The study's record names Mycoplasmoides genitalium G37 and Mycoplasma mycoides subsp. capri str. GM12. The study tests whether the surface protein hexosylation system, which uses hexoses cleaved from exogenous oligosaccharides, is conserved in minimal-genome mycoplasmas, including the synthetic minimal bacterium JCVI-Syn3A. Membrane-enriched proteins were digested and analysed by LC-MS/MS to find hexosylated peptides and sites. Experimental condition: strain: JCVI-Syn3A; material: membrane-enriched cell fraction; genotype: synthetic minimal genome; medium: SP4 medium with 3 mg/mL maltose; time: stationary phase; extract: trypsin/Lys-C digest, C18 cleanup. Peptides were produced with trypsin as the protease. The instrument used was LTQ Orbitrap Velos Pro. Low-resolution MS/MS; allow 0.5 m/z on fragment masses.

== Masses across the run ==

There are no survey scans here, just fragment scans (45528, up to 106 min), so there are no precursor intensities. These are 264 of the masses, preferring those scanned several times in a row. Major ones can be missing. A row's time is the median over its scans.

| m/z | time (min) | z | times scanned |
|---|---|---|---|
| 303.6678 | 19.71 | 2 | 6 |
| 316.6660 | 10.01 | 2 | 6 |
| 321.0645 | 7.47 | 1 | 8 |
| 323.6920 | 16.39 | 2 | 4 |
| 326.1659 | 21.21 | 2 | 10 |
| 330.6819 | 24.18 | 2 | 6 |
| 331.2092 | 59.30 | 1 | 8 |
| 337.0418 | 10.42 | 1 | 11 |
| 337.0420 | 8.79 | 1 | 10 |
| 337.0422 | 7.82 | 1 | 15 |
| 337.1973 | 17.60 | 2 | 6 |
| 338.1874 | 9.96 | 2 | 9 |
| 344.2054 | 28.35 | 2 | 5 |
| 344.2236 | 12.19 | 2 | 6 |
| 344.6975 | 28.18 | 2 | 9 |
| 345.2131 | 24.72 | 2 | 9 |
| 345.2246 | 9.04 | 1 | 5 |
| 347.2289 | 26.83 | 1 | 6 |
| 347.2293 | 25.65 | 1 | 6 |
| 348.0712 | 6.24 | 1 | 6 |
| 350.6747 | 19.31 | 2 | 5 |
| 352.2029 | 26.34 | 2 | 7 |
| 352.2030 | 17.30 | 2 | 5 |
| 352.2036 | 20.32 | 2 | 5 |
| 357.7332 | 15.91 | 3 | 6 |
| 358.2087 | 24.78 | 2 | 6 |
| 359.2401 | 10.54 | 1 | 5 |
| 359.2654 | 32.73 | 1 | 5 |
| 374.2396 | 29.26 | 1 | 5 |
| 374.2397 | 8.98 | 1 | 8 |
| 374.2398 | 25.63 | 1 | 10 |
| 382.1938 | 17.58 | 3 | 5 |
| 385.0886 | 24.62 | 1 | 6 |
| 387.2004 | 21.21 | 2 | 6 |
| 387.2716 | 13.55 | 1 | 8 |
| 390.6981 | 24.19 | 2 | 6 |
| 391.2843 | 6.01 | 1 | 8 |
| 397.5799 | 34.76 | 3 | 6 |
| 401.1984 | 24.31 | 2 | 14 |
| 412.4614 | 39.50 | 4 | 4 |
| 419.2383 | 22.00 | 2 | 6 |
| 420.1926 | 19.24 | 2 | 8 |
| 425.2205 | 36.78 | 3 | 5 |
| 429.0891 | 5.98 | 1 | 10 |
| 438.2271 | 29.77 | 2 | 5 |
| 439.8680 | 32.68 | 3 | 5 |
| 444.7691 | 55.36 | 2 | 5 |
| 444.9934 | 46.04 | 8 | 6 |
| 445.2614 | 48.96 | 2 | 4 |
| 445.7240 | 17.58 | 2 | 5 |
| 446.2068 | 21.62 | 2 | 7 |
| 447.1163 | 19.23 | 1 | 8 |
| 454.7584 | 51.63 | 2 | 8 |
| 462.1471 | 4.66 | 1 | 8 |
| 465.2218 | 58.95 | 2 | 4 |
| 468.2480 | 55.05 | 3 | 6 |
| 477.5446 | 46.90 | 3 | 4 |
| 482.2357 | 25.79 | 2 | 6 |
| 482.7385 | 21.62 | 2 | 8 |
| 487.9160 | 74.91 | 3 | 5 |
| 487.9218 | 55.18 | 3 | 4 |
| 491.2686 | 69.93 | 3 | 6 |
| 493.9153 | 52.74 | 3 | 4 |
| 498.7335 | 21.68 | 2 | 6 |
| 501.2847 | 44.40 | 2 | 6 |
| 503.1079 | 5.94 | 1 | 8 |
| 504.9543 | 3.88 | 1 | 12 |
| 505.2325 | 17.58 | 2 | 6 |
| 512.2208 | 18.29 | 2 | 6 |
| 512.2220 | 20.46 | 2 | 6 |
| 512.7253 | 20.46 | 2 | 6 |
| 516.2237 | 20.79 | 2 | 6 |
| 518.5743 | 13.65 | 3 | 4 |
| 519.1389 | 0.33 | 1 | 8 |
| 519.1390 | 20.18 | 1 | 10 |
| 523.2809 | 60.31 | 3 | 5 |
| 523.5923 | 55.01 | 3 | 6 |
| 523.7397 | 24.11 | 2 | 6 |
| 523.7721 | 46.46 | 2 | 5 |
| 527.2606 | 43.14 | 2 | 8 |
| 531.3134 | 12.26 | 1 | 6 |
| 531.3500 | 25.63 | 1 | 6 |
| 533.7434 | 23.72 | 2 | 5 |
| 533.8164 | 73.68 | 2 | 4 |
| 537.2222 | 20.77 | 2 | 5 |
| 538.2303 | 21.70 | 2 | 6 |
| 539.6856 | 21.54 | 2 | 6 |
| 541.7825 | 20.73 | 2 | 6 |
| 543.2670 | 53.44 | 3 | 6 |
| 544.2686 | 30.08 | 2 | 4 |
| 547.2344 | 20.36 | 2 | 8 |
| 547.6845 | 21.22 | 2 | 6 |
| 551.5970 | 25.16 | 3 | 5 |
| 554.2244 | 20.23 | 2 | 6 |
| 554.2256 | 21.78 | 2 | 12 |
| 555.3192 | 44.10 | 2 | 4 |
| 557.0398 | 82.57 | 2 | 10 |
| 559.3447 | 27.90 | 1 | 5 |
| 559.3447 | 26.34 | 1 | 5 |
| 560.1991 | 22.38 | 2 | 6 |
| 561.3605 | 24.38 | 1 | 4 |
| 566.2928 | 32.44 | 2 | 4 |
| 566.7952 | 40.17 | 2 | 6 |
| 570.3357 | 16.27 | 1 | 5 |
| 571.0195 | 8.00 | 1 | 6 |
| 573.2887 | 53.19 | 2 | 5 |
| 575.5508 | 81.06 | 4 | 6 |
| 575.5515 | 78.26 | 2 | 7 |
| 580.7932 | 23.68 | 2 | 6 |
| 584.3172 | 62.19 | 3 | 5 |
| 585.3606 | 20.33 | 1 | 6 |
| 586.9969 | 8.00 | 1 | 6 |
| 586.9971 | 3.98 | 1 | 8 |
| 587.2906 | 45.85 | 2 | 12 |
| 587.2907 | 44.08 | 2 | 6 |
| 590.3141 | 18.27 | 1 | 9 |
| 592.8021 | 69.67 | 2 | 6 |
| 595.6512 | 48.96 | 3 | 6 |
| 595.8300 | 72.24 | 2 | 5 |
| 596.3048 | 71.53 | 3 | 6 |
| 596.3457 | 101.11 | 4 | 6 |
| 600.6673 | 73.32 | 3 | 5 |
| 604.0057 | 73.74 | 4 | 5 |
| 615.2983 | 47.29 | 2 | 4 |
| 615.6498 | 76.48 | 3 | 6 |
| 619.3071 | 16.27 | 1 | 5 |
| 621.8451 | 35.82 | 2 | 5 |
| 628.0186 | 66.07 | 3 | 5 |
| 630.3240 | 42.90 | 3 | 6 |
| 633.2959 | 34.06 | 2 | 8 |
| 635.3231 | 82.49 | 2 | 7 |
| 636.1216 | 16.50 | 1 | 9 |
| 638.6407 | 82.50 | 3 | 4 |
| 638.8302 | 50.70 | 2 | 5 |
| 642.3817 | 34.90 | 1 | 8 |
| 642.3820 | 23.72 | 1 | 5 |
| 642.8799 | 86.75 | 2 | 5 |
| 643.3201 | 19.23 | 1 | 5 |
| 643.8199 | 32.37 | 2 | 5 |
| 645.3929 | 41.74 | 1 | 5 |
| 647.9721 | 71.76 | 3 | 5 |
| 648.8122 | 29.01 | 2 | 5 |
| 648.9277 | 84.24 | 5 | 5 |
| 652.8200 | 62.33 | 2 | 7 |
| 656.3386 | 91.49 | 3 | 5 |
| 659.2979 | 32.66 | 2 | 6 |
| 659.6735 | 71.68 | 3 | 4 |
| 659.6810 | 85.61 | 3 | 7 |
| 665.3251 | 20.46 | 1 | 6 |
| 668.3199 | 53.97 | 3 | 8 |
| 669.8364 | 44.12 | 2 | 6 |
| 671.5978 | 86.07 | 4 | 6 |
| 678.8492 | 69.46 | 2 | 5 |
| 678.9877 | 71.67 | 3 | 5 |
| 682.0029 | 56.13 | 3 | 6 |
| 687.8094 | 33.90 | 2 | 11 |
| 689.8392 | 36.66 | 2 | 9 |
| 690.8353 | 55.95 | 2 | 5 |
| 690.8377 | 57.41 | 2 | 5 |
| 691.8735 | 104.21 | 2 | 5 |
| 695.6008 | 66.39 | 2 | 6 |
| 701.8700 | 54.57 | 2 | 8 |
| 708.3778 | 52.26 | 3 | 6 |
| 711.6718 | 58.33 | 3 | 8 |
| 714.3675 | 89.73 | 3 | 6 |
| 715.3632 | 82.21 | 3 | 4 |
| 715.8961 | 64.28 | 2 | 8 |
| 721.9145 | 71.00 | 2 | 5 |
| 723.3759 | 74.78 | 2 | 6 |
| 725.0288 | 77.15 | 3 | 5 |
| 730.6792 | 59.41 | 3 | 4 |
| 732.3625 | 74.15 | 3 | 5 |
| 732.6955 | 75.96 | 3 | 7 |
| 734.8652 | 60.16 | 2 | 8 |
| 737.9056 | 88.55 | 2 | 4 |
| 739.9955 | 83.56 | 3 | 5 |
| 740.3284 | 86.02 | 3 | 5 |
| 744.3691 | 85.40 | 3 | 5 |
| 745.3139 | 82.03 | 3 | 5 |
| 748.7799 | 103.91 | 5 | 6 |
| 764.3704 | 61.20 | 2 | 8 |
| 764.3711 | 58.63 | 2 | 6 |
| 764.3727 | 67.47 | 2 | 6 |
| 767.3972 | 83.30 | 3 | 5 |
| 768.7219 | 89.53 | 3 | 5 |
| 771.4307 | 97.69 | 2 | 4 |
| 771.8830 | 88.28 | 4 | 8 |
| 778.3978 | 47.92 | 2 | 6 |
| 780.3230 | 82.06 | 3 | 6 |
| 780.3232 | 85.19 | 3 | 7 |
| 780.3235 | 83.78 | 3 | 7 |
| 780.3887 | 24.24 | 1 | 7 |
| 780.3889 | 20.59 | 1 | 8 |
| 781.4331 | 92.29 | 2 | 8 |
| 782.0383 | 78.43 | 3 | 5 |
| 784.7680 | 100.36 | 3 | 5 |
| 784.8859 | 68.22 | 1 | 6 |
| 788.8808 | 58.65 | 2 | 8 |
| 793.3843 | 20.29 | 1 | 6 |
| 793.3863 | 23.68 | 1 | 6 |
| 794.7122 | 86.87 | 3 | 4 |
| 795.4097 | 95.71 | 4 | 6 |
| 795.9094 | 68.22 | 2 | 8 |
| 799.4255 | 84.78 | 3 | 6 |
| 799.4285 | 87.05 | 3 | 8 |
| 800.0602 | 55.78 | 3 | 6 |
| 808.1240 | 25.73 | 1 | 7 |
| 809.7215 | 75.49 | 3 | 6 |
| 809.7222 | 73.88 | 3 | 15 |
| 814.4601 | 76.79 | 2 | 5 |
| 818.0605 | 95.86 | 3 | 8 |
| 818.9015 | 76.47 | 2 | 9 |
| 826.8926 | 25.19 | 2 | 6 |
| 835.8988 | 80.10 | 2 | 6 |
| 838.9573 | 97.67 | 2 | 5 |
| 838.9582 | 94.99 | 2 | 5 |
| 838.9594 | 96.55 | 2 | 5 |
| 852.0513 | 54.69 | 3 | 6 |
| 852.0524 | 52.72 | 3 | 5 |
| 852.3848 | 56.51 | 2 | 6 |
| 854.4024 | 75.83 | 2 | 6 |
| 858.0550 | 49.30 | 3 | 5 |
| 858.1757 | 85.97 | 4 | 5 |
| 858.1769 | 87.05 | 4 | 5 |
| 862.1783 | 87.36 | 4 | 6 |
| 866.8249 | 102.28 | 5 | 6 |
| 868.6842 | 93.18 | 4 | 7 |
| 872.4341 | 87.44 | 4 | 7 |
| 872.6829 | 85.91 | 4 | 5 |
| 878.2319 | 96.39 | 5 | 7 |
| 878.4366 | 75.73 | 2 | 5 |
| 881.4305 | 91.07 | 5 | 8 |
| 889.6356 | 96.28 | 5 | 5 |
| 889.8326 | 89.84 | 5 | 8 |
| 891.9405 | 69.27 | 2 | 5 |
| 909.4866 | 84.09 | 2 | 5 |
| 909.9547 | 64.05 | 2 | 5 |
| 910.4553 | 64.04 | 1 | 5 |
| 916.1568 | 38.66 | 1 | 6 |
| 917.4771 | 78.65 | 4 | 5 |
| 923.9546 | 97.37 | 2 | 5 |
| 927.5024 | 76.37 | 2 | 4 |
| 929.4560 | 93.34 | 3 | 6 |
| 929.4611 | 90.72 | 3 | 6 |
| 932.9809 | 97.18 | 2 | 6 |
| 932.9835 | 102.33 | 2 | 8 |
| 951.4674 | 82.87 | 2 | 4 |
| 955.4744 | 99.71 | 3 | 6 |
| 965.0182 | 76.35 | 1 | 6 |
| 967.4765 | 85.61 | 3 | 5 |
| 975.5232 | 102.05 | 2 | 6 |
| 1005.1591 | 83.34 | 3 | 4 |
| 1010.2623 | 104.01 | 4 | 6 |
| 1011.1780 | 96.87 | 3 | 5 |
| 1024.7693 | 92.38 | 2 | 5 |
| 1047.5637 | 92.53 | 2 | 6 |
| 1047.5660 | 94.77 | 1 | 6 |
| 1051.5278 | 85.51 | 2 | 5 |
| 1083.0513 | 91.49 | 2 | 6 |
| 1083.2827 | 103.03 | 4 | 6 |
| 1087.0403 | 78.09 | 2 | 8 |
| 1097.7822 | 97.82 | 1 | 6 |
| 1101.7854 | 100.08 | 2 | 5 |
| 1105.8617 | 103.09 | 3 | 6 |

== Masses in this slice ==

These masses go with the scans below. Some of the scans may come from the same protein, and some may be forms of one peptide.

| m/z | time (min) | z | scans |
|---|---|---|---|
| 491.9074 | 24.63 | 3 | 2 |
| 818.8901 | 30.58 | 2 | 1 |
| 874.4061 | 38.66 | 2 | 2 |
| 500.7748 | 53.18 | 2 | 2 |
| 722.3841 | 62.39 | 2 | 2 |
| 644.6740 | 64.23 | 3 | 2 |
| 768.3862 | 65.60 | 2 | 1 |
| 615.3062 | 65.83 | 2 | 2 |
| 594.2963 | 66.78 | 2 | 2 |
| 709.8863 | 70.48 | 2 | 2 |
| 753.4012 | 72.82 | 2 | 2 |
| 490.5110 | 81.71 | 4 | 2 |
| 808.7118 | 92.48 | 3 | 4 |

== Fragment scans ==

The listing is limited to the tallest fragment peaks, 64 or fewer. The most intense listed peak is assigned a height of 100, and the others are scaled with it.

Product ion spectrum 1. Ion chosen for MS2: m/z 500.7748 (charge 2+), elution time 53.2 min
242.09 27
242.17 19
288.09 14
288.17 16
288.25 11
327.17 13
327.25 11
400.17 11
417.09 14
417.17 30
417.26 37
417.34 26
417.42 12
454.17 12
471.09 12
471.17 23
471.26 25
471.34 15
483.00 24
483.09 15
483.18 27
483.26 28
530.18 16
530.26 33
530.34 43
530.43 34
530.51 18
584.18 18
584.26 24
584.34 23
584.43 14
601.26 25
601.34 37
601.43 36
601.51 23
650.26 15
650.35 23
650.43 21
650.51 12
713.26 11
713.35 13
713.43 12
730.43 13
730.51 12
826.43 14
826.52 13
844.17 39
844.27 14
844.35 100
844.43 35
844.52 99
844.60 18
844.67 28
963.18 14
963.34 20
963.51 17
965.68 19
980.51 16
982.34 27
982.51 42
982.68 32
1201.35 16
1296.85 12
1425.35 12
Putative peptide: ENNILELR
P(correct): 0.60
Alternative assignments: something else, probability 0.40
Protein: Spermidine/putrescine import ATP-binding protein PotA (potA, Q6MU19, Mycoplasma mycoides), if the peptide is right
Ions assigned:
530.34	y4
417.26	y3
471.26	b4
584.26	b5
288.17	y2
826.43	b7
713.35	b6
454.17	b4-NH3
400.17	y3-NH3

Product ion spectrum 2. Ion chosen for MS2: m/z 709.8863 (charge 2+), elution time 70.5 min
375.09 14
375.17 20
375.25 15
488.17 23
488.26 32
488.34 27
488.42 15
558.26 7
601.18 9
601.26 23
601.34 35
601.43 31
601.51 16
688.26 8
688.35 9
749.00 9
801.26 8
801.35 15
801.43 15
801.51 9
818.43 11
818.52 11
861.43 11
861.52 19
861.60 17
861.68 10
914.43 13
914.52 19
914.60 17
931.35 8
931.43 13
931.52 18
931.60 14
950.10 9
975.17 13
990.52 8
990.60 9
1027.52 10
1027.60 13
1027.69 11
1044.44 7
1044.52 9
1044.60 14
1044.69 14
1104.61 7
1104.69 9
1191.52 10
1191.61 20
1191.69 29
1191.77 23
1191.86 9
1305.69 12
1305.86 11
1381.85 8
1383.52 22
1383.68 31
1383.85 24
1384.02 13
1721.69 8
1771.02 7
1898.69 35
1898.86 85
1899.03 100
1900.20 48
Putative peptide: INSNEFIIINNK
P(correct): 0.99
Protein: Chaperone protein DnaJ (dnaJ, Q6MT07, Mycoplasma mycoides)
Ions assigned:
601.34	y5
488.26	y4
1191.69	y10
375.17	y3
914.52	b8-NH3
861.52	y7
931.52	b8
801.43	b7-NH3
1044.69	b9
1027.60	b9-NH3
1305.69	y11
818.52	b7
990.60	y8
688.35	b6-NH3
1104.69	y9
558.26	b5

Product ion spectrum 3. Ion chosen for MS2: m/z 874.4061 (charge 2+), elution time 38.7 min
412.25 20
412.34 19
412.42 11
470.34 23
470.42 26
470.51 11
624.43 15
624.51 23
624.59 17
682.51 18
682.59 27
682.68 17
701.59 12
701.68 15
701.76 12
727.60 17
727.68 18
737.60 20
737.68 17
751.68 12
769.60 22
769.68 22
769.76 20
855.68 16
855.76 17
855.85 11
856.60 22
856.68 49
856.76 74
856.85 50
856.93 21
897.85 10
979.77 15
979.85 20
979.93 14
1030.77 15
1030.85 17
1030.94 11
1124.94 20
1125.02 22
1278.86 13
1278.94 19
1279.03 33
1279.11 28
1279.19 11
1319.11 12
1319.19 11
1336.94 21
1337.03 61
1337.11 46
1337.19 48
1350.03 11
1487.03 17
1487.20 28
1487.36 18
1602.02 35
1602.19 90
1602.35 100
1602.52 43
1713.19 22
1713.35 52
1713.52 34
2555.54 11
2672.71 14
Putative peptide: [-17.0265]-QYHPDLNKSPDAHDK
P(correct): 0.90
Protein: Chaperone protein DnaJ (dnaJ, Q6MT07, Mycoplasma mycoides)
Ions assigned:
1602.19	b14
1337.03	y12
1279.03	b11
682.59	y6
470.42	y4
624.51	b5
1125.02	y10
769.60	y7
412.25	b3
979.85	b8
737.60	b6
1487.03	b13
751.68	y7-H2O
1350.03	b12
897.85	y8

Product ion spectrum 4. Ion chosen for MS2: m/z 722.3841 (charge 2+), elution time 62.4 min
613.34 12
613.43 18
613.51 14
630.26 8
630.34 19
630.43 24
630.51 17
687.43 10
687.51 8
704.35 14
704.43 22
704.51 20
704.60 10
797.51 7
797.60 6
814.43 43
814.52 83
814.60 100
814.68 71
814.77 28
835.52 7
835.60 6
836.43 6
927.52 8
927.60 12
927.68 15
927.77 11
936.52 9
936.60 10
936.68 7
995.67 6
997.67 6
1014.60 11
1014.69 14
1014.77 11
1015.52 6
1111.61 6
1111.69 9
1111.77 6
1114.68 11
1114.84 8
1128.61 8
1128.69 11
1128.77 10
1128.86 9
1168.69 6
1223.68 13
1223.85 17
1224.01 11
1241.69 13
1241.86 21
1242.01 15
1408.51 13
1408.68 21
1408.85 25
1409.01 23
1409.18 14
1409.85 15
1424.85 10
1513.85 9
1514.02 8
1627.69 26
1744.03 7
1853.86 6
Putative peptide: MALNSLPNTQINK
P(correct): 0.90
Protein: Tyrosine--tRNA ligase (tyrS, Q6MST3, Mycoplasma mycoides)
Ions assigned:
814.60	y7
630.43	b6
1241.86	y11
613.43	b6-NH3
1223.85	y11-H2O
927.68	y8
1014.69	y9
1128.69	y10
1111.69	y10-NH3
797.51	y7-NH3
997.67	y9-NH3

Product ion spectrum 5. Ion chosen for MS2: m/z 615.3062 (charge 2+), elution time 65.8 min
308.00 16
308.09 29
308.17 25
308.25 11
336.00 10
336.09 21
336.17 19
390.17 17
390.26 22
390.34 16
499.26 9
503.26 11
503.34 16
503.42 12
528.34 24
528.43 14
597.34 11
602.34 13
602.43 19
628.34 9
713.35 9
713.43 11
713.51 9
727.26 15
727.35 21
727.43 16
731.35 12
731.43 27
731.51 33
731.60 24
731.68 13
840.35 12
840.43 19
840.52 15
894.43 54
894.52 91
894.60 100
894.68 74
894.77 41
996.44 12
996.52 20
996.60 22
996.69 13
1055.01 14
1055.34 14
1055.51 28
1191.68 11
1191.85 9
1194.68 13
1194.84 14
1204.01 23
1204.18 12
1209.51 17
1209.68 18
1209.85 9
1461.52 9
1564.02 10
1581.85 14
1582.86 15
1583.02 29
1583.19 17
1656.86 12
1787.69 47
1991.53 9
Putative peptide: [+57.0215]-DYYEVLGVSK
P(correct): 0.60
Alternative assignments: D[+57.0215]YYEVLGVSK, probability 0.15; something else, probability 0.25
Positional isomers that this scan does not fully resolve.
Protein: Chaperone protein DnaJ (dnaJ, Q6MT07, Mycoplasma mycoides), if the peptide is right
Ions assigned under the best match:
894.60	y8
731.51	y7
308.09	a2
1055.51	a9
996.60	b8
390.26	y4
336.09	b2
727.35	b5
602.43	y6
840.43	b6
503.34	y5
713.43	y7-H2O
499.26	b3
628.34	b4

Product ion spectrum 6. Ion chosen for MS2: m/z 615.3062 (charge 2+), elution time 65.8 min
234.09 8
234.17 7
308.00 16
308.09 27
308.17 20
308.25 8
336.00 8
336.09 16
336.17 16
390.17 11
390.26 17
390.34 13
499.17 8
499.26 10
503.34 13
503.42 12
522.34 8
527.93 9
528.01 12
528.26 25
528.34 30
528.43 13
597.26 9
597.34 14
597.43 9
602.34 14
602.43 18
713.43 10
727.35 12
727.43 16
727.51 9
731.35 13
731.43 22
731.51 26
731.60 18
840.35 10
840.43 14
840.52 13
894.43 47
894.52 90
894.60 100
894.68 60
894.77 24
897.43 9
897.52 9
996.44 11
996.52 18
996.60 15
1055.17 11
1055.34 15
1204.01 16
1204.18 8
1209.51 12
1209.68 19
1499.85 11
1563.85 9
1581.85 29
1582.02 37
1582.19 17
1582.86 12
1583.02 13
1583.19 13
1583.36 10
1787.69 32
Putative peptide: [+57.0215]-DYYEVLGVSK
P(correct): 0.60
Alternative assignments: D[+57.0215]YYEVLGVSK, probability 0.10; something else, probability 0.30
Positional isomers that this scan does not fully resolve.
Protein: Chaperone protein DnaJ (dnaJ, Q6MT07, Mycoplasma mycoides), if the peptide is right
Ions assigned under the best match:
894.60	y8
308.09	a2
731.51	y7
996.52	b8
602.43	y6
390.26	y4
727.43	b5
336.17	b2
840.43	b6
503.34	y5
499.26	b3
713.43	y7-H2O
897.43	b7
234.09	y2

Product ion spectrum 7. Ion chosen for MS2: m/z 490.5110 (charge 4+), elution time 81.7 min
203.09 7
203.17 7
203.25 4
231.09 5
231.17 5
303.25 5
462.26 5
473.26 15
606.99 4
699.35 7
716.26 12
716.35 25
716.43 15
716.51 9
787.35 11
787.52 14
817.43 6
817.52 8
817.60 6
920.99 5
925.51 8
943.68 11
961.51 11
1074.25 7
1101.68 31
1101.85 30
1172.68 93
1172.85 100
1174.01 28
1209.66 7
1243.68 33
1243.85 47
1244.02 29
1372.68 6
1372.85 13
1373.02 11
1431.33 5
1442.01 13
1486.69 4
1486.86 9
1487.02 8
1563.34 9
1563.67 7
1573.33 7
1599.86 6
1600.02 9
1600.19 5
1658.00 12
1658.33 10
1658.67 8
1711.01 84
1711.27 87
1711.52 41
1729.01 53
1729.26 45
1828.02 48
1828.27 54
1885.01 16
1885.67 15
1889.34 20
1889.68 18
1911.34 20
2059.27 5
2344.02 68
Putative peptide: MVEINEAADVLLDKDKR
P(correct): 0.99
Protein: Chaperone protein DnaJ (dnaJ, Q6MT07, Mycoplasma mycoides)
Ions assigned:
1172.85	y10
1828.27	y16
1729.01	y15
1243.85	y11
1101.68	y9
1174.01	y10 13C
716.35	b6
473.26	b4
787.52	b7
1372.85	y12
1600.02	y14
1486.86	y13
203.17	a2
699.35	b6-NH3
231.09	b2
303.25	y2

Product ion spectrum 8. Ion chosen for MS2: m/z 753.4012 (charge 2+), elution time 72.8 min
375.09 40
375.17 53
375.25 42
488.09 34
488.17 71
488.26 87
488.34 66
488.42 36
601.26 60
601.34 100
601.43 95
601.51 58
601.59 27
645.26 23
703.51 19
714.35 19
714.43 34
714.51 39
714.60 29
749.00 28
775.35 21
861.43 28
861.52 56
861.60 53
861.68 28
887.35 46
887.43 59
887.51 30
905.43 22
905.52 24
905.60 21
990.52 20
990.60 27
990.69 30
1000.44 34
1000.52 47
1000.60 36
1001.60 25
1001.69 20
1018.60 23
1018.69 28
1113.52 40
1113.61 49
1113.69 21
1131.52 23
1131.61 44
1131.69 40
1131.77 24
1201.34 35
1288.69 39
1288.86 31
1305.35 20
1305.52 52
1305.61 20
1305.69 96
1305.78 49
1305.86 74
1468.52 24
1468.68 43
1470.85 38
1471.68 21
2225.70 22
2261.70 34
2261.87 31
Relative to scan 2, the neutral mass is about 87.03 Da heavier. Shared peaks include scan 2's y3, y4, y5, y7, y8 and y11. Moved by the same mass: scan 2's b5 to 645.26 (b6 here), b7 to 905.52 (b8 here), b8 to 1018.69 (b9 here), b9 to 1131.61 (b10 here).
Putative peptide: SINSNEFIIINNK
P(correct): 0.99
Protein: Chaperone protein DnaJ (dnaJ, Q6MT07, Mycoplasma mycoides)
Ions assigned:
601.34	y5
1305.69	y11
488.26	y4
887.43	b8-H2O
861.52	y7
375.17	y3
1113.61	b10-H2O
1000.52	b9-H2O
1131.61	b10
714.51	y6
990.69	y8
1018.69	b9
905.52	b8
645.26	b6
775.35	b7-NH3

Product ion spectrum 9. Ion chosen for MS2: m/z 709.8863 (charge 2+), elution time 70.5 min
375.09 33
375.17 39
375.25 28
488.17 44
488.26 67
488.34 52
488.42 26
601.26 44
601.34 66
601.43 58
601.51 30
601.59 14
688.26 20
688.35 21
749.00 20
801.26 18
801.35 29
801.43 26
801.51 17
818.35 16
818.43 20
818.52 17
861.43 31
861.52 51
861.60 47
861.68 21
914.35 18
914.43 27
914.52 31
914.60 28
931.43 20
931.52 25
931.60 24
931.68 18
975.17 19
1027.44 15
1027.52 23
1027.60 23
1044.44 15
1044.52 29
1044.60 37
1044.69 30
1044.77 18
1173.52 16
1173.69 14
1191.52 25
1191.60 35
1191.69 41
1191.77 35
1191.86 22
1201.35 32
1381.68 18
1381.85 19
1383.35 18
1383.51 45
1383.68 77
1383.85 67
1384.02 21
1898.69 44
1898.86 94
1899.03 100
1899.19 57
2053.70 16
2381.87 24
The same precursor as scan 2 and at about the same time. The peaks in common include scan 2's b7, b8, b9, y3, y4, y5, y7 and y10.
Putative peptide: INSNEFIIINNK
P(correct): 0.90
Protein: Chaperone protein DnaJ (dnaJ, Q6MT07, Mycoplasma mycoides)
Ions assigned:
488.26	y4
601.34	y5
861.52	y7
1191.69	y10
375.17	y3
1044.60	b9
801.35	b7-NH3
914.60	b8-NH3
931.52	b8
1027.52	b9-NH3
688.35	b6-NH3
818.43	b7
1173.52	y10-H2O

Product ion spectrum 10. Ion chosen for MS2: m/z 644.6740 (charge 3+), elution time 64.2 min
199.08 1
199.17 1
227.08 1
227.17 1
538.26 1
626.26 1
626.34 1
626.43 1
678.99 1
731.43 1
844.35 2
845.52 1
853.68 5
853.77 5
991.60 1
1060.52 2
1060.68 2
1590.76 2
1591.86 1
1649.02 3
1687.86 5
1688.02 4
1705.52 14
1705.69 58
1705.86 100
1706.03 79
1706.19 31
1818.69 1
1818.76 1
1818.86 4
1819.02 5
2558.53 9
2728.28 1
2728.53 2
Putative peptide: IIGGSQKPNSGEILFEDK
P(correct): 0.90
Protein: Spermidine/putrescine import ATP-binding protein PotA (potA, Q6MU19, Mycoplasma mycoides)
Ions assigned:
1705.86	y16
1687.86	y16-H2O
1819.02	y17
853.68	y16^2
1649.02	y15
844.35	y16-H2O^2
227.08	b2

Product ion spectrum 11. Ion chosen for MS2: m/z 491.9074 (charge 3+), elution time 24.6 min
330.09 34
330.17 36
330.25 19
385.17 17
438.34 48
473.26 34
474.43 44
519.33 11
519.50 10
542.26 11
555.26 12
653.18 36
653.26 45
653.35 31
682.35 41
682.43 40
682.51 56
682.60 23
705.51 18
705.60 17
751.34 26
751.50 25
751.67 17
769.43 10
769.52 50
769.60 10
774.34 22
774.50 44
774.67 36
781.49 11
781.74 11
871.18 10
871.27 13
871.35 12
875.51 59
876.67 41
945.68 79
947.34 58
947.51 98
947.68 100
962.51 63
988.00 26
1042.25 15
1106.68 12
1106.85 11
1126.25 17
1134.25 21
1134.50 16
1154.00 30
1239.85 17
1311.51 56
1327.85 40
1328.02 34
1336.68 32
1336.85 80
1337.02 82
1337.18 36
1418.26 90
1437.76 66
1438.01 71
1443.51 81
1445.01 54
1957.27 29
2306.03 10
Putative peptide: HPDLNKSPDAHDK
P(correct): 0.45
Alternative assignments: something else, probability 0.55
Protein: Chaperone protein DnaJ (dnaJ, Q6MT07, Mycoplasma mycoides), if the peptide is right
Ions assigned:
1337.02	y12
682.51	y6
769.52	y7
1327.85	b12
751.50	y7-H2O
705.51	b6
1239.85	y11
385.17	y7^2
1106.68	y10-H2O

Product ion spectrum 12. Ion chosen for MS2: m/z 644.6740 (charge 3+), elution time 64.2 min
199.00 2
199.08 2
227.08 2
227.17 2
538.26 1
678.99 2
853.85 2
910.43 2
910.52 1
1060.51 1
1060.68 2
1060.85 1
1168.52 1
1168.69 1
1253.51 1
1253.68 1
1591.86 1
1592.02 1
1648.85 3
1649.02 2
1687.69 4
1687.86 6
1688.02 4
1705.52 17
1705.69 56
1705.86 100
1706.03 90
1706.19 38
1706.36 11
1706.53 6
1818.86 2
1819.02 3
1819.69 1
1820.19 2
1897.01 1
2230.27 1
The same precursor as scan 10 and at about the same time. Recurring here: scan 10's b2, y15, y16 and y17.
Putative peptide: IIGGSQKPNSGEILFEDK
P(correct): 0.90
Protein: Spermidine/putrescine import ATP-binding protein PotA (potA, Q6MU19, Mycoplasma mycoides)
Ions assigned:
1705.86	y16
1687.86	y16-H2O
1648.85	y15
1819.02	y17
227.08	b2
1168.52	b12
1591.86	y14

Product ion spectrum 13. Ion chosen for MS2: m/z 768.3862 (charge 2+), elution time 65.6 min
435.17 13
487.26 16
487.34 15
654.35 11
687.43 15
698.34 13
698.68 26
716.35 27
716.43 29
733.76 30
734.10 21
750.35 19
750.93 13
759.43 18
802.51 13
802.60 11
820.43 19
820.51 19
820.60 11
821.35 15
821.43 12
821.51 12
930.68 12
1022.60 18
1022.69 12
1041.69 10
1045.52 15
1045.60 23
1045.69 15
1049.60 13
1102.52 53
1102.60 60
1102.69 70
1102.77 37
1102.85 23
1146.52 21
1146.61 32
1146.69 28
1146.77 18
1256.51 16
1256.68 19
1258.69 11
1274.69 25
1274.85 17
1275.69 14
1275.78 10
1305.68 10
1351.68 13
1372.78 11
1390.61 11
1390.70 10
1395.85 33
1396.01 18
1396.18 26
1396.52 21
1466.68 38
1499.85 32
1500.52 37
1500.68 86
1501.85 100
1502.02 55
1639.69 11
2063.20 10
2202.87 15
Putative peptide: FNQTDQDSINLLK
P(correct): 0.90
Protein: Tyrosine--tRNA ligase (tyrS, Q6MST3, Mycoplasma mycoides)
Ions assigned:
1146.61	y10
716.43	b6-H2O
1274.69	y11
1045.60	y9
734.10	b6
1256.68	y11-H2O
759.43	precursor-H2O^2
487.26	y4
687.43	y6
802.51	y7
1049.60	b9
930.68	y8
1258.69	b11-H2O
1372.78	b12-NH3

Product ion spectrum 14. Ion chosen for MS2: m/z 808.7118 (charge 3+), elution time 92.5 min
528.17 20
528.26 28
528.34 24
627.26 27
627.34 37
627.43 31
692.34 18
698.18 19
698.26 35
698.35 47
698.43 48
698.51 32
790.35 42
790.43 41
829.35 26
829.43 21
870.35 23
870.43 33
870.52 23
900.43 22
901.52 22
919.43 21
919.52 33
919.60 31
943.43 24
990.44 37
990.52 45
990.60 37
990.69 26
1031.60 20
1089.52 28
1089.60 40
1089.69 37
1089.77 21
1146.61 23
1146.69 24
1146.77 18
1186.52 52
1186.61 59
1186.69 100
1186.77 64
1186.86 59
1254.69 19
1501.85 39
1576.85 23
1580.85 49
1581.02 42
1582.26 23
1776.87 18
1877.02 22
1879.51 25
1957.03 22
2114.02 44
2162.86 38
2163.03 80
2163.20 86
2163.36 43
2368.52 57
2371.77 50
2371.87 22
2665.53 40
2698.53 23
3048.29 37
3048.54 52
Putative peptide: ELIEQIYEQTSFNPENNIDQ
P(correct): 0.60
Alternative assignments: something else, probability 0.40
Protein: Chaperone protein DnaJ (dnaJ, Q6MT07, Mycoplasma mycoides), if the peptide is right
Ions assigned:
2163.20	b18
829.35	y7
990.69	a8
1146.69	b9
943.43	y8

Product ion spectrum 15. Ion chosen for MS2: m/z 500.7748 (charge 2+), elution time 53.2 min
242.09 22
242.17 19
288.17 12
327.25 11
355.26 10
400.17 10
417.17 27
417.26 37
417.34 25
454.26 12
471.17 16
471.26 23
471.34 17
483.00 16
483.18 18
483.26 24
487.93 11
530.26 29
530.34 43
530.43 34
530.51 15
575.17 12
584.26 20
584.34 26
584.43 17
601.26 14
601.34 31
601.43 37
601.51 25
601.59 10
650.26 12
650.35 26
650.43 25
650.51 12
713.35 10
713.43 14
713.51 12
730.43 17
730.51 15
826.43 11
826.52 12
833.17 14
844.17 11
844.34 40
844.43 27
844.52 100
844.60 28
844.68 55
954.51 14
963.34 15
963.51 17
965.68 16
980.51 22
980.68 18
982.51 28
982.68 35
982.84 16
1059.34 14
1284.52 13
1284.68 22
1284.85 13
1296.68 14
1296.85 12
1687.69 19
Putative peptide: ENNILELR
P(correct): 0.70
Alternative assignments: something else, probability 0.30
Protein: Spermidine/putrescine import ATP-binding protein PotA (potA, Q6MU19, Mycoplasma mycoides), if the peptide is right
Ions assigned:
530.34	y4
417.26	y3
584.34	b5
471.26	b4
713.43	b6
826.52	b7
454.26	b4-NH3
288.17	y2
400.17	y3-NH3

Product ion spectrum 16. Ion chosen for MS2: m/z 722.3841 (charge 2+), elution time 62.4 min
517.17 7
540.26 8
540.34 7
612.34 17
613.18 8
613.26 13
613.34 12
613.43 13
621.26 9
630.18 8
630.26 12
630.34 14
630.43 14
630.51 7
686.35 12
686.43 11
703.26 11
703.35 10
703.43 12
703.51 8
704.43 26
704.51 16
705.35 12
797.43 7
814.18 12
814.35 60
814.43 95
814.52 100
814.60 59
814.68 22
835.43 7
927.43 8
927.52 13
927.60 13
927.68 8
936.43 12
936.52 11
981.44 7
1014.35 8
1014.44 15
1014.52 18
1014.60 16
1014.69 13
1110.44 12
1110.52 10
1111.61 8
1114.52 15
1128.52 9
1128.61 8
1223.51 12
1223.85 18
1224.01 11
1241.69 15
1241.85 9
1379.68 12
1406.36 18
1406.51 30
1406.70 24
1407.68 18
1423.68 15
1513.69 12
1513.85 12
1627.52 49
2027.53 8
Same precursor as scan 4 and at about the same time. Shared peaks include that scan's b6, y7, y8, y9, y10 and y11.
Putative peptide: MALNSLPNTQINK
P(correct): 0.90
Protein: Tyrosine--tRNA ligase (tyrS, Q6MST3, Mycoplasma mycoides)
Ions assigned:
814.52	y7
1014.52	y9
612.34	b6-H2O
1241.69	y11
630.34	b6
927.52	y8
1110.52	y10-H2O
1128.52	y10
613.18	b6-H2O 13C
517.17	b5
797.43	y7-NH3

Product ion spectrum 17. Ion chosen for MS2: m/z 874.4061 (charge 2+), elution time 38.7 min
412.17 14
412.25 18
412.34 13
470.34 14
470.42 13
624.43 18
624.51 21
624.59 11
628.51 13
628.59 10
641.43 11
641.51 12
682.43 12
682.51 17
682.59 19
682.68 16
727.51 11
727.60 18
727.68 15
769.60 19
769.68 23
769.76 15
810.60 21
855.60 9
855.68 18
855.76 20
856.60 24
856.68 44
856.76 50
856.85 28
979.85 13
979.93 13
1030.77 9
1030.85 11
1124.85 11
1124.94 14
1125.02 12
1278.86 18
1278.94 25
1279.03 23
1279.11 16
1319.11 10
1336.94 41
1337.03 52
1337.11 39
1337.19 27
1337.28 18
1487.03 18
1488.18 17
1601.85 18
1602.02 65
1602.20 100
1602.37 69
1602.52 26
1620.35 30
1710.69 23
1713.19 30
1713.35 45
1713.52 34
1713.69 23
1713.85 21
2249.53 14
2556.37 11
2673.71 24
Same precursor as scan 3 and at about the same time. Recurring here: scan 3's b11, b13, b14, y4, y6, y7, y10 and y12.
Putative peptide: [-17.0265]-QYHPDLNKSPDAHDK
P(correct): 0.90
Protein: Chaperone protein DnaJ (dnaJ, Q6MT07, Mycoplasma mycoides)
Ions assigned:
1602.02	b14
1337.03	y12
1278.94	b11
769.68	y7
624.51	b5
682.59	y6
1487.03	b13
1488.18	b13 13C
1124.94	y10
470.42	y4
412.34	b3
979.85	b8

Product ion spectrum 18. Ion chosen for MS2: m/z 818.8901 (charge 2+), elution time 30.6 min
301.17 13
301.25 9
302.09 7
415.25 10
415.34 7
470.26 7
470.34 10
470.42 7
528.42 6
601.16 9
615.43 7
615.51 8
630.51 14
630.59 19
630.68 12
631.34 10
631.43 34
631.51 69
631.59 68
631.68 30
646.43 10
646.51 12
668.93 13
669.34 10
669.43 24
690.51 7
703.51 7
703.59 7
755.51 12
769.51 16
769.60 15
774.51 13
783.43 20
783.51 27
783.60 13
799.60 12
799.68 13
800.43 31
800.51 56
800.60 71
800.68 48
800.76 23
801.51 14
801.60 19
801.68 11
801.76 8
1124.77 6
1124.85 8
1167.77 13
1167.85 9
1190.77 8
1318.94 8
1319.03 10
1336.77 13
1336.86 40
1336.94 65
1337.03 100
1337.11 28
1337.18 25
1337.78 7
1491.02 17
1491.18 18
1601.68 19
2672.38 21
Putative peptide: YHPDLNKSPDAHDK
P(correct): 0.30
Alternative assignments: something else, probability 0.70
Protein: Chaperone protein DnaJ (dnaJ, Q6MT07, Mycoplasma mycoides), if the peptide is right
Ions assigned:
1337.03	y12
1491.02	b13
769.51	y7
1167.77	b10
301.17	b2
668.93	y12^2
1319.03	y12-H2O
470.34	y4
1124.85	y10

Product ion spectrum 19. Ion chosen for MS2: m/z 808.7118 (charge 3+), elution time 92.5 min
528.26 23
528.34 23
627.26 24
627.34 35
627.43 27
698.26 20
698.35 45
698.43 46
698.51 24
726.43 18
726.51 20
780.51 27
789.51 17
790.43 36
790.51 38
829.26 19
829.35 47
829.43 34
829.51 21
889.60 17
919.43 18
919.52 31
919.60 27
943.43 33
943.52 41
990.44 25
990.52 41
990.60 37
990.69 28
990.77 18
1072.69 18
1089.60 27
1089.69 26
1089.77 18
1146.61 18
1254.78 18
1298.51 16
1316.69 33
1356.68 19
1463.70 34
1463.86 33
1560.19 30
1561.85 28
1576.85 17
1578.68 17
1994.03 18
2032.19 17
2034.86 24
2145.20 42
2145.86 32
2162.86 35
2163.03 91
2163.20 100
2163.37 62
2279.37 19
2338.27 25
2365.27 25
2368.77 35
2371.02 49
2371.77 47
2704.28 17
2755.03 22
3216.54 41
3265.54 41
Putative peptide: ELIEQIYEQTSFNPENNIDQ
P(correct): 0.90
Protein: Chaperone protein DnaJ (dnaJ, Q6MT07, Mycoplasma mycoides)
Ions assigned:
2163.20	b18
829.35	y7
698.43	a6
943.52	y8
990.52	a8
1463.70	b12-H2O
1316.69	b11-H2O
726.51	b6
1146.61	b9
1578.68	b13-NH3
889.60	b7
789.51	b13-H2O^2

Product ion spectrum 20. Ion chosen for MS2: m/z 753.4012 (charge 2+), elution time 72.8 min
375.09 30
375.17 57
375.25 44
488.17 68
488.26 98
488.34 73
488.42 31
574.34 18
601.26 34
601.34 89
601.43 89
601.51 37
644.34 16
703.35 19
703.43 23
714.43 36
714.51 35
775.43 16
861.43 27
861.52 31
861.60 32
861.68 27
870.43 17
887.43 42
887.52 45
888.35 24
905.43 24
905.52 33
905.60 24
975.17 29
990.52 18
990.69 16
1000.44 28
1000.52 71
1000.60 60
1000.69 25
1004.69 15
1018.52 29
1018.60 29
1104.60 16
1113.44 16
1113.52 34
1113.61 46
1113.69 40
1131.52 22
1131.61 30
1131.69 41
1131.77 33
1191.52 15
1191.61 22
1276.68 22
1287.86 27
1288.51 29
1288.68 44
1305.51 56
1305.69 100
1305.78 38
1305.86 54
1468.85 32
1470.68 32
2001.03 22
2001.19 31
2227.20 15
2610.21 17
The same precursor as scan 8 and at about the same time. The peaks in common include scan 8's b10, y3, y4, y5, y6, y7, y8 and y11.
Putative peptide: SINSNEFIIINNK
P(correct): 0.99
Protein: Chaperone protein DnaJ (dnaJ, Q6MT07, Mycoplasma mycoides)
Ions assigned:
1305.69	y11
488.26	y4
601.34	y5
1000.52	b9-H2O
375.17	y3
1113.61	b10-H2O
887.52	b8-H2O
1131.69	b10
714.43	y6
905.52	b8
861.60	y7
1018.60	b9
1287.86	y11-H2O
888.35	b8-H2O 13C
1191.61	y10
990.52	y8
644.34	y11-H2O^2
1104.60	y9
775.43	b7-NH3

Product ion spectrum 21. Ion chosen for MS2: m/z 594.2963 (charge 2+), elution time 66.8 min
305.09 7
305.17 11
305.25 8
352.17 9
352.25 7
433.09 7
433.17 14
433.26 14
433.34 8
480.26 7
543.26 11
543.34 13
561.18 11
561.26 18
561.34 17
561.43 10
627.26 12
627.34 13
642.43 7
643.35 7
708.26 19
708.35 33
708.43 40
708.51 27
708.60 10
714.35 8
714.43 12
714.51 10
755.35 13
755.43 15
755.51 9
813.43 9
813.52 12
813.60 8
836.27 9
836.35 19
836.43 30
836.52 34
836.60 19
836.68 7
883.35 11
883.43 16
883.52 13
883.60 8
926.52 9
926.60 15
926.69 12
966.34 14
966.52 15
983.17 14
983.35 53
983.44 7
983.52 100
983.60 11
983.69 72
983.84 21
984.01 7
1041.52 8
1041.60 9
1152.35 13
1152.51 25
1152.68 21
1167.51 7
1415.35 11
Putative peptide: GFFQFQQSAK
P(correct): 0.99
Protein: Chaperone protein DnaJ (dnaJ, Q6MT07, Mycoplasma mycoides)
Ions assigned:
983.52	y8
708.43	y6
836.52	y7
561.26	y5
883.43	b7
966.52	y8-NH3
755.43	b6
433.26	y4
627.34	b5
543.34	y5-H2O
305.17	y3
352.17	b3
1041.60	b9
480.26	b4

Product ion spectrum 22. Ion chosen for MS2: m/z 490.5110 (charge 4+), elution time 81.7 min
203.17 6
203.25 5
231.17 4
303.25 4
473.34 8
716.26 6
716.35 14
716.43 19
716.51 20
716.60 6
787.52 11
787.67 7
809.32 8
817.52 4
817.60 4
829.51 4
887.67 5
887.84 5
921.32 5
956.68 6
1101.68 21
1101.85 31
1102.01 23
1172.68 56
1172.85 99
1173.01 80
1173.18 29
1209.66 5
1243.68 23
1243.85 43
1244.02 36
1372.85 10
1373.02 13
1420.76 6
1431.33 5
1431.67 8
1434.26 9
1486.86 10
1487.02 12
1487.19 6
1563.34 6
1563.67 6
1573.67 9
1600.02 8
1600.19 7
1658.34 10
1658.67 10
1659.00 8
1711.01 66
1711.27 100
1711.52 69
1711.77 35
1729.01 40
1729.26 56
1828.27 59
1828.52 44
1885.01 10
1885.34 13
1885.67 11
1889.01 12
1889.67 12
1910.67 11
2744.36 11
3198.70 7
Same precursor as scan 7 and at about the same time. The peaks in common include that scan's y9, y10, y11, y12, y13, y14, y15 and y16.
Putative peptide: MVEINEAADVLLDKDKR
P(correct): 0.99
Protein: Chaperone protein DnaJ (dnaJ, Q6MT07, Mycoplasma mycoides)
Ions assigned:
1172.85	y10
1828.27	y16
1729.26	y15
1243.85	y11
1101.85	y9
716.51	b6
1373.02	y12
1487.02	y13
787.52	b7
473.34	b4
1600.02	y14
203.17	a2
956.68	b9-NH3
887.84	y7
231.17	b2
303.25	y2

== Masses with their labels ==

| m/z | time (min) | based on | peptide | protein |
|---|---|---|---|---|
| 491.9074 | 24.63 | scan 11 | HPDLNKSPDAHDK (only a guess) | dnaJ, if the peptide is right |
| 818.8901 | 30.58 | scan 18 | YHPDLNKSPDAHDK (only a guess) | dnaJ, if the peptide is right |
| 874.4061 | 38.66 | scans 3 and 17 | [-17.0265]-QYHPDLNKSPDAHDK | dnaJ |
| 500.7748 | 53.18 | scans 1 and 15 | ENNILELR (uncertain) | potA, if the peptide is right |
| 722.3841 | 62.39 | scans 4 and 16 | MALNSLPNTQINK | tyrS |
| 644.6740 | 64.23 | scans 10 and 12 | IIGGSQKPNSGEILFEDK | potA |
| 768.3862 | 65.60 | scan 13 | FNQTDQDSINLLK | tyrS |
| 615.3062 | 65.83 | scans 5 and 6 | [+57.0215]-DYYEVLGVSK (uncertain) | dnaJ, if the peptide is right |
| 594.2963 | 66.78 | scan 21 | GFFQFQQSAK | dnaJ |
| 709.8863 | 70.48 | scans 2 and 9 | INSNEFIIINNK | dnaJ |
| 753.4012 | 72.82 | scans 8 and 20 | SINSNEFIIINNK | dnaJ |
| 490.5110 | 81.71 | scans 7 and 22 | MVEINEAADVLLDKDKR | dnaJ |
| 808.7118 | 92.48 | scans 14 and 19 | ELIEQIYEQTSFNPENNIDQ | dnaJ |

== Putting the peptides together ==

- Scans 2, 3, 7, 8, 9, 17, 19, 20, 21 and 22: 6 peptides of Chaperone protein DnaJ (dnaJ, Q6MT07, Mycoplasma mycoides). These scans cover residues 31-62, 185-194, 309-321 and 353-372 of its 372 residues. Scans 5, 6, 11, 14 and 18 may belong here too.
- Scans 4, 13 and 16: 2 peptides of Tyrosine--tRNA ligase (tyrS, Q6MST3, Mycoplasma mycoides). These scans cover residues 252-264 and 333-345 of its 414 residues.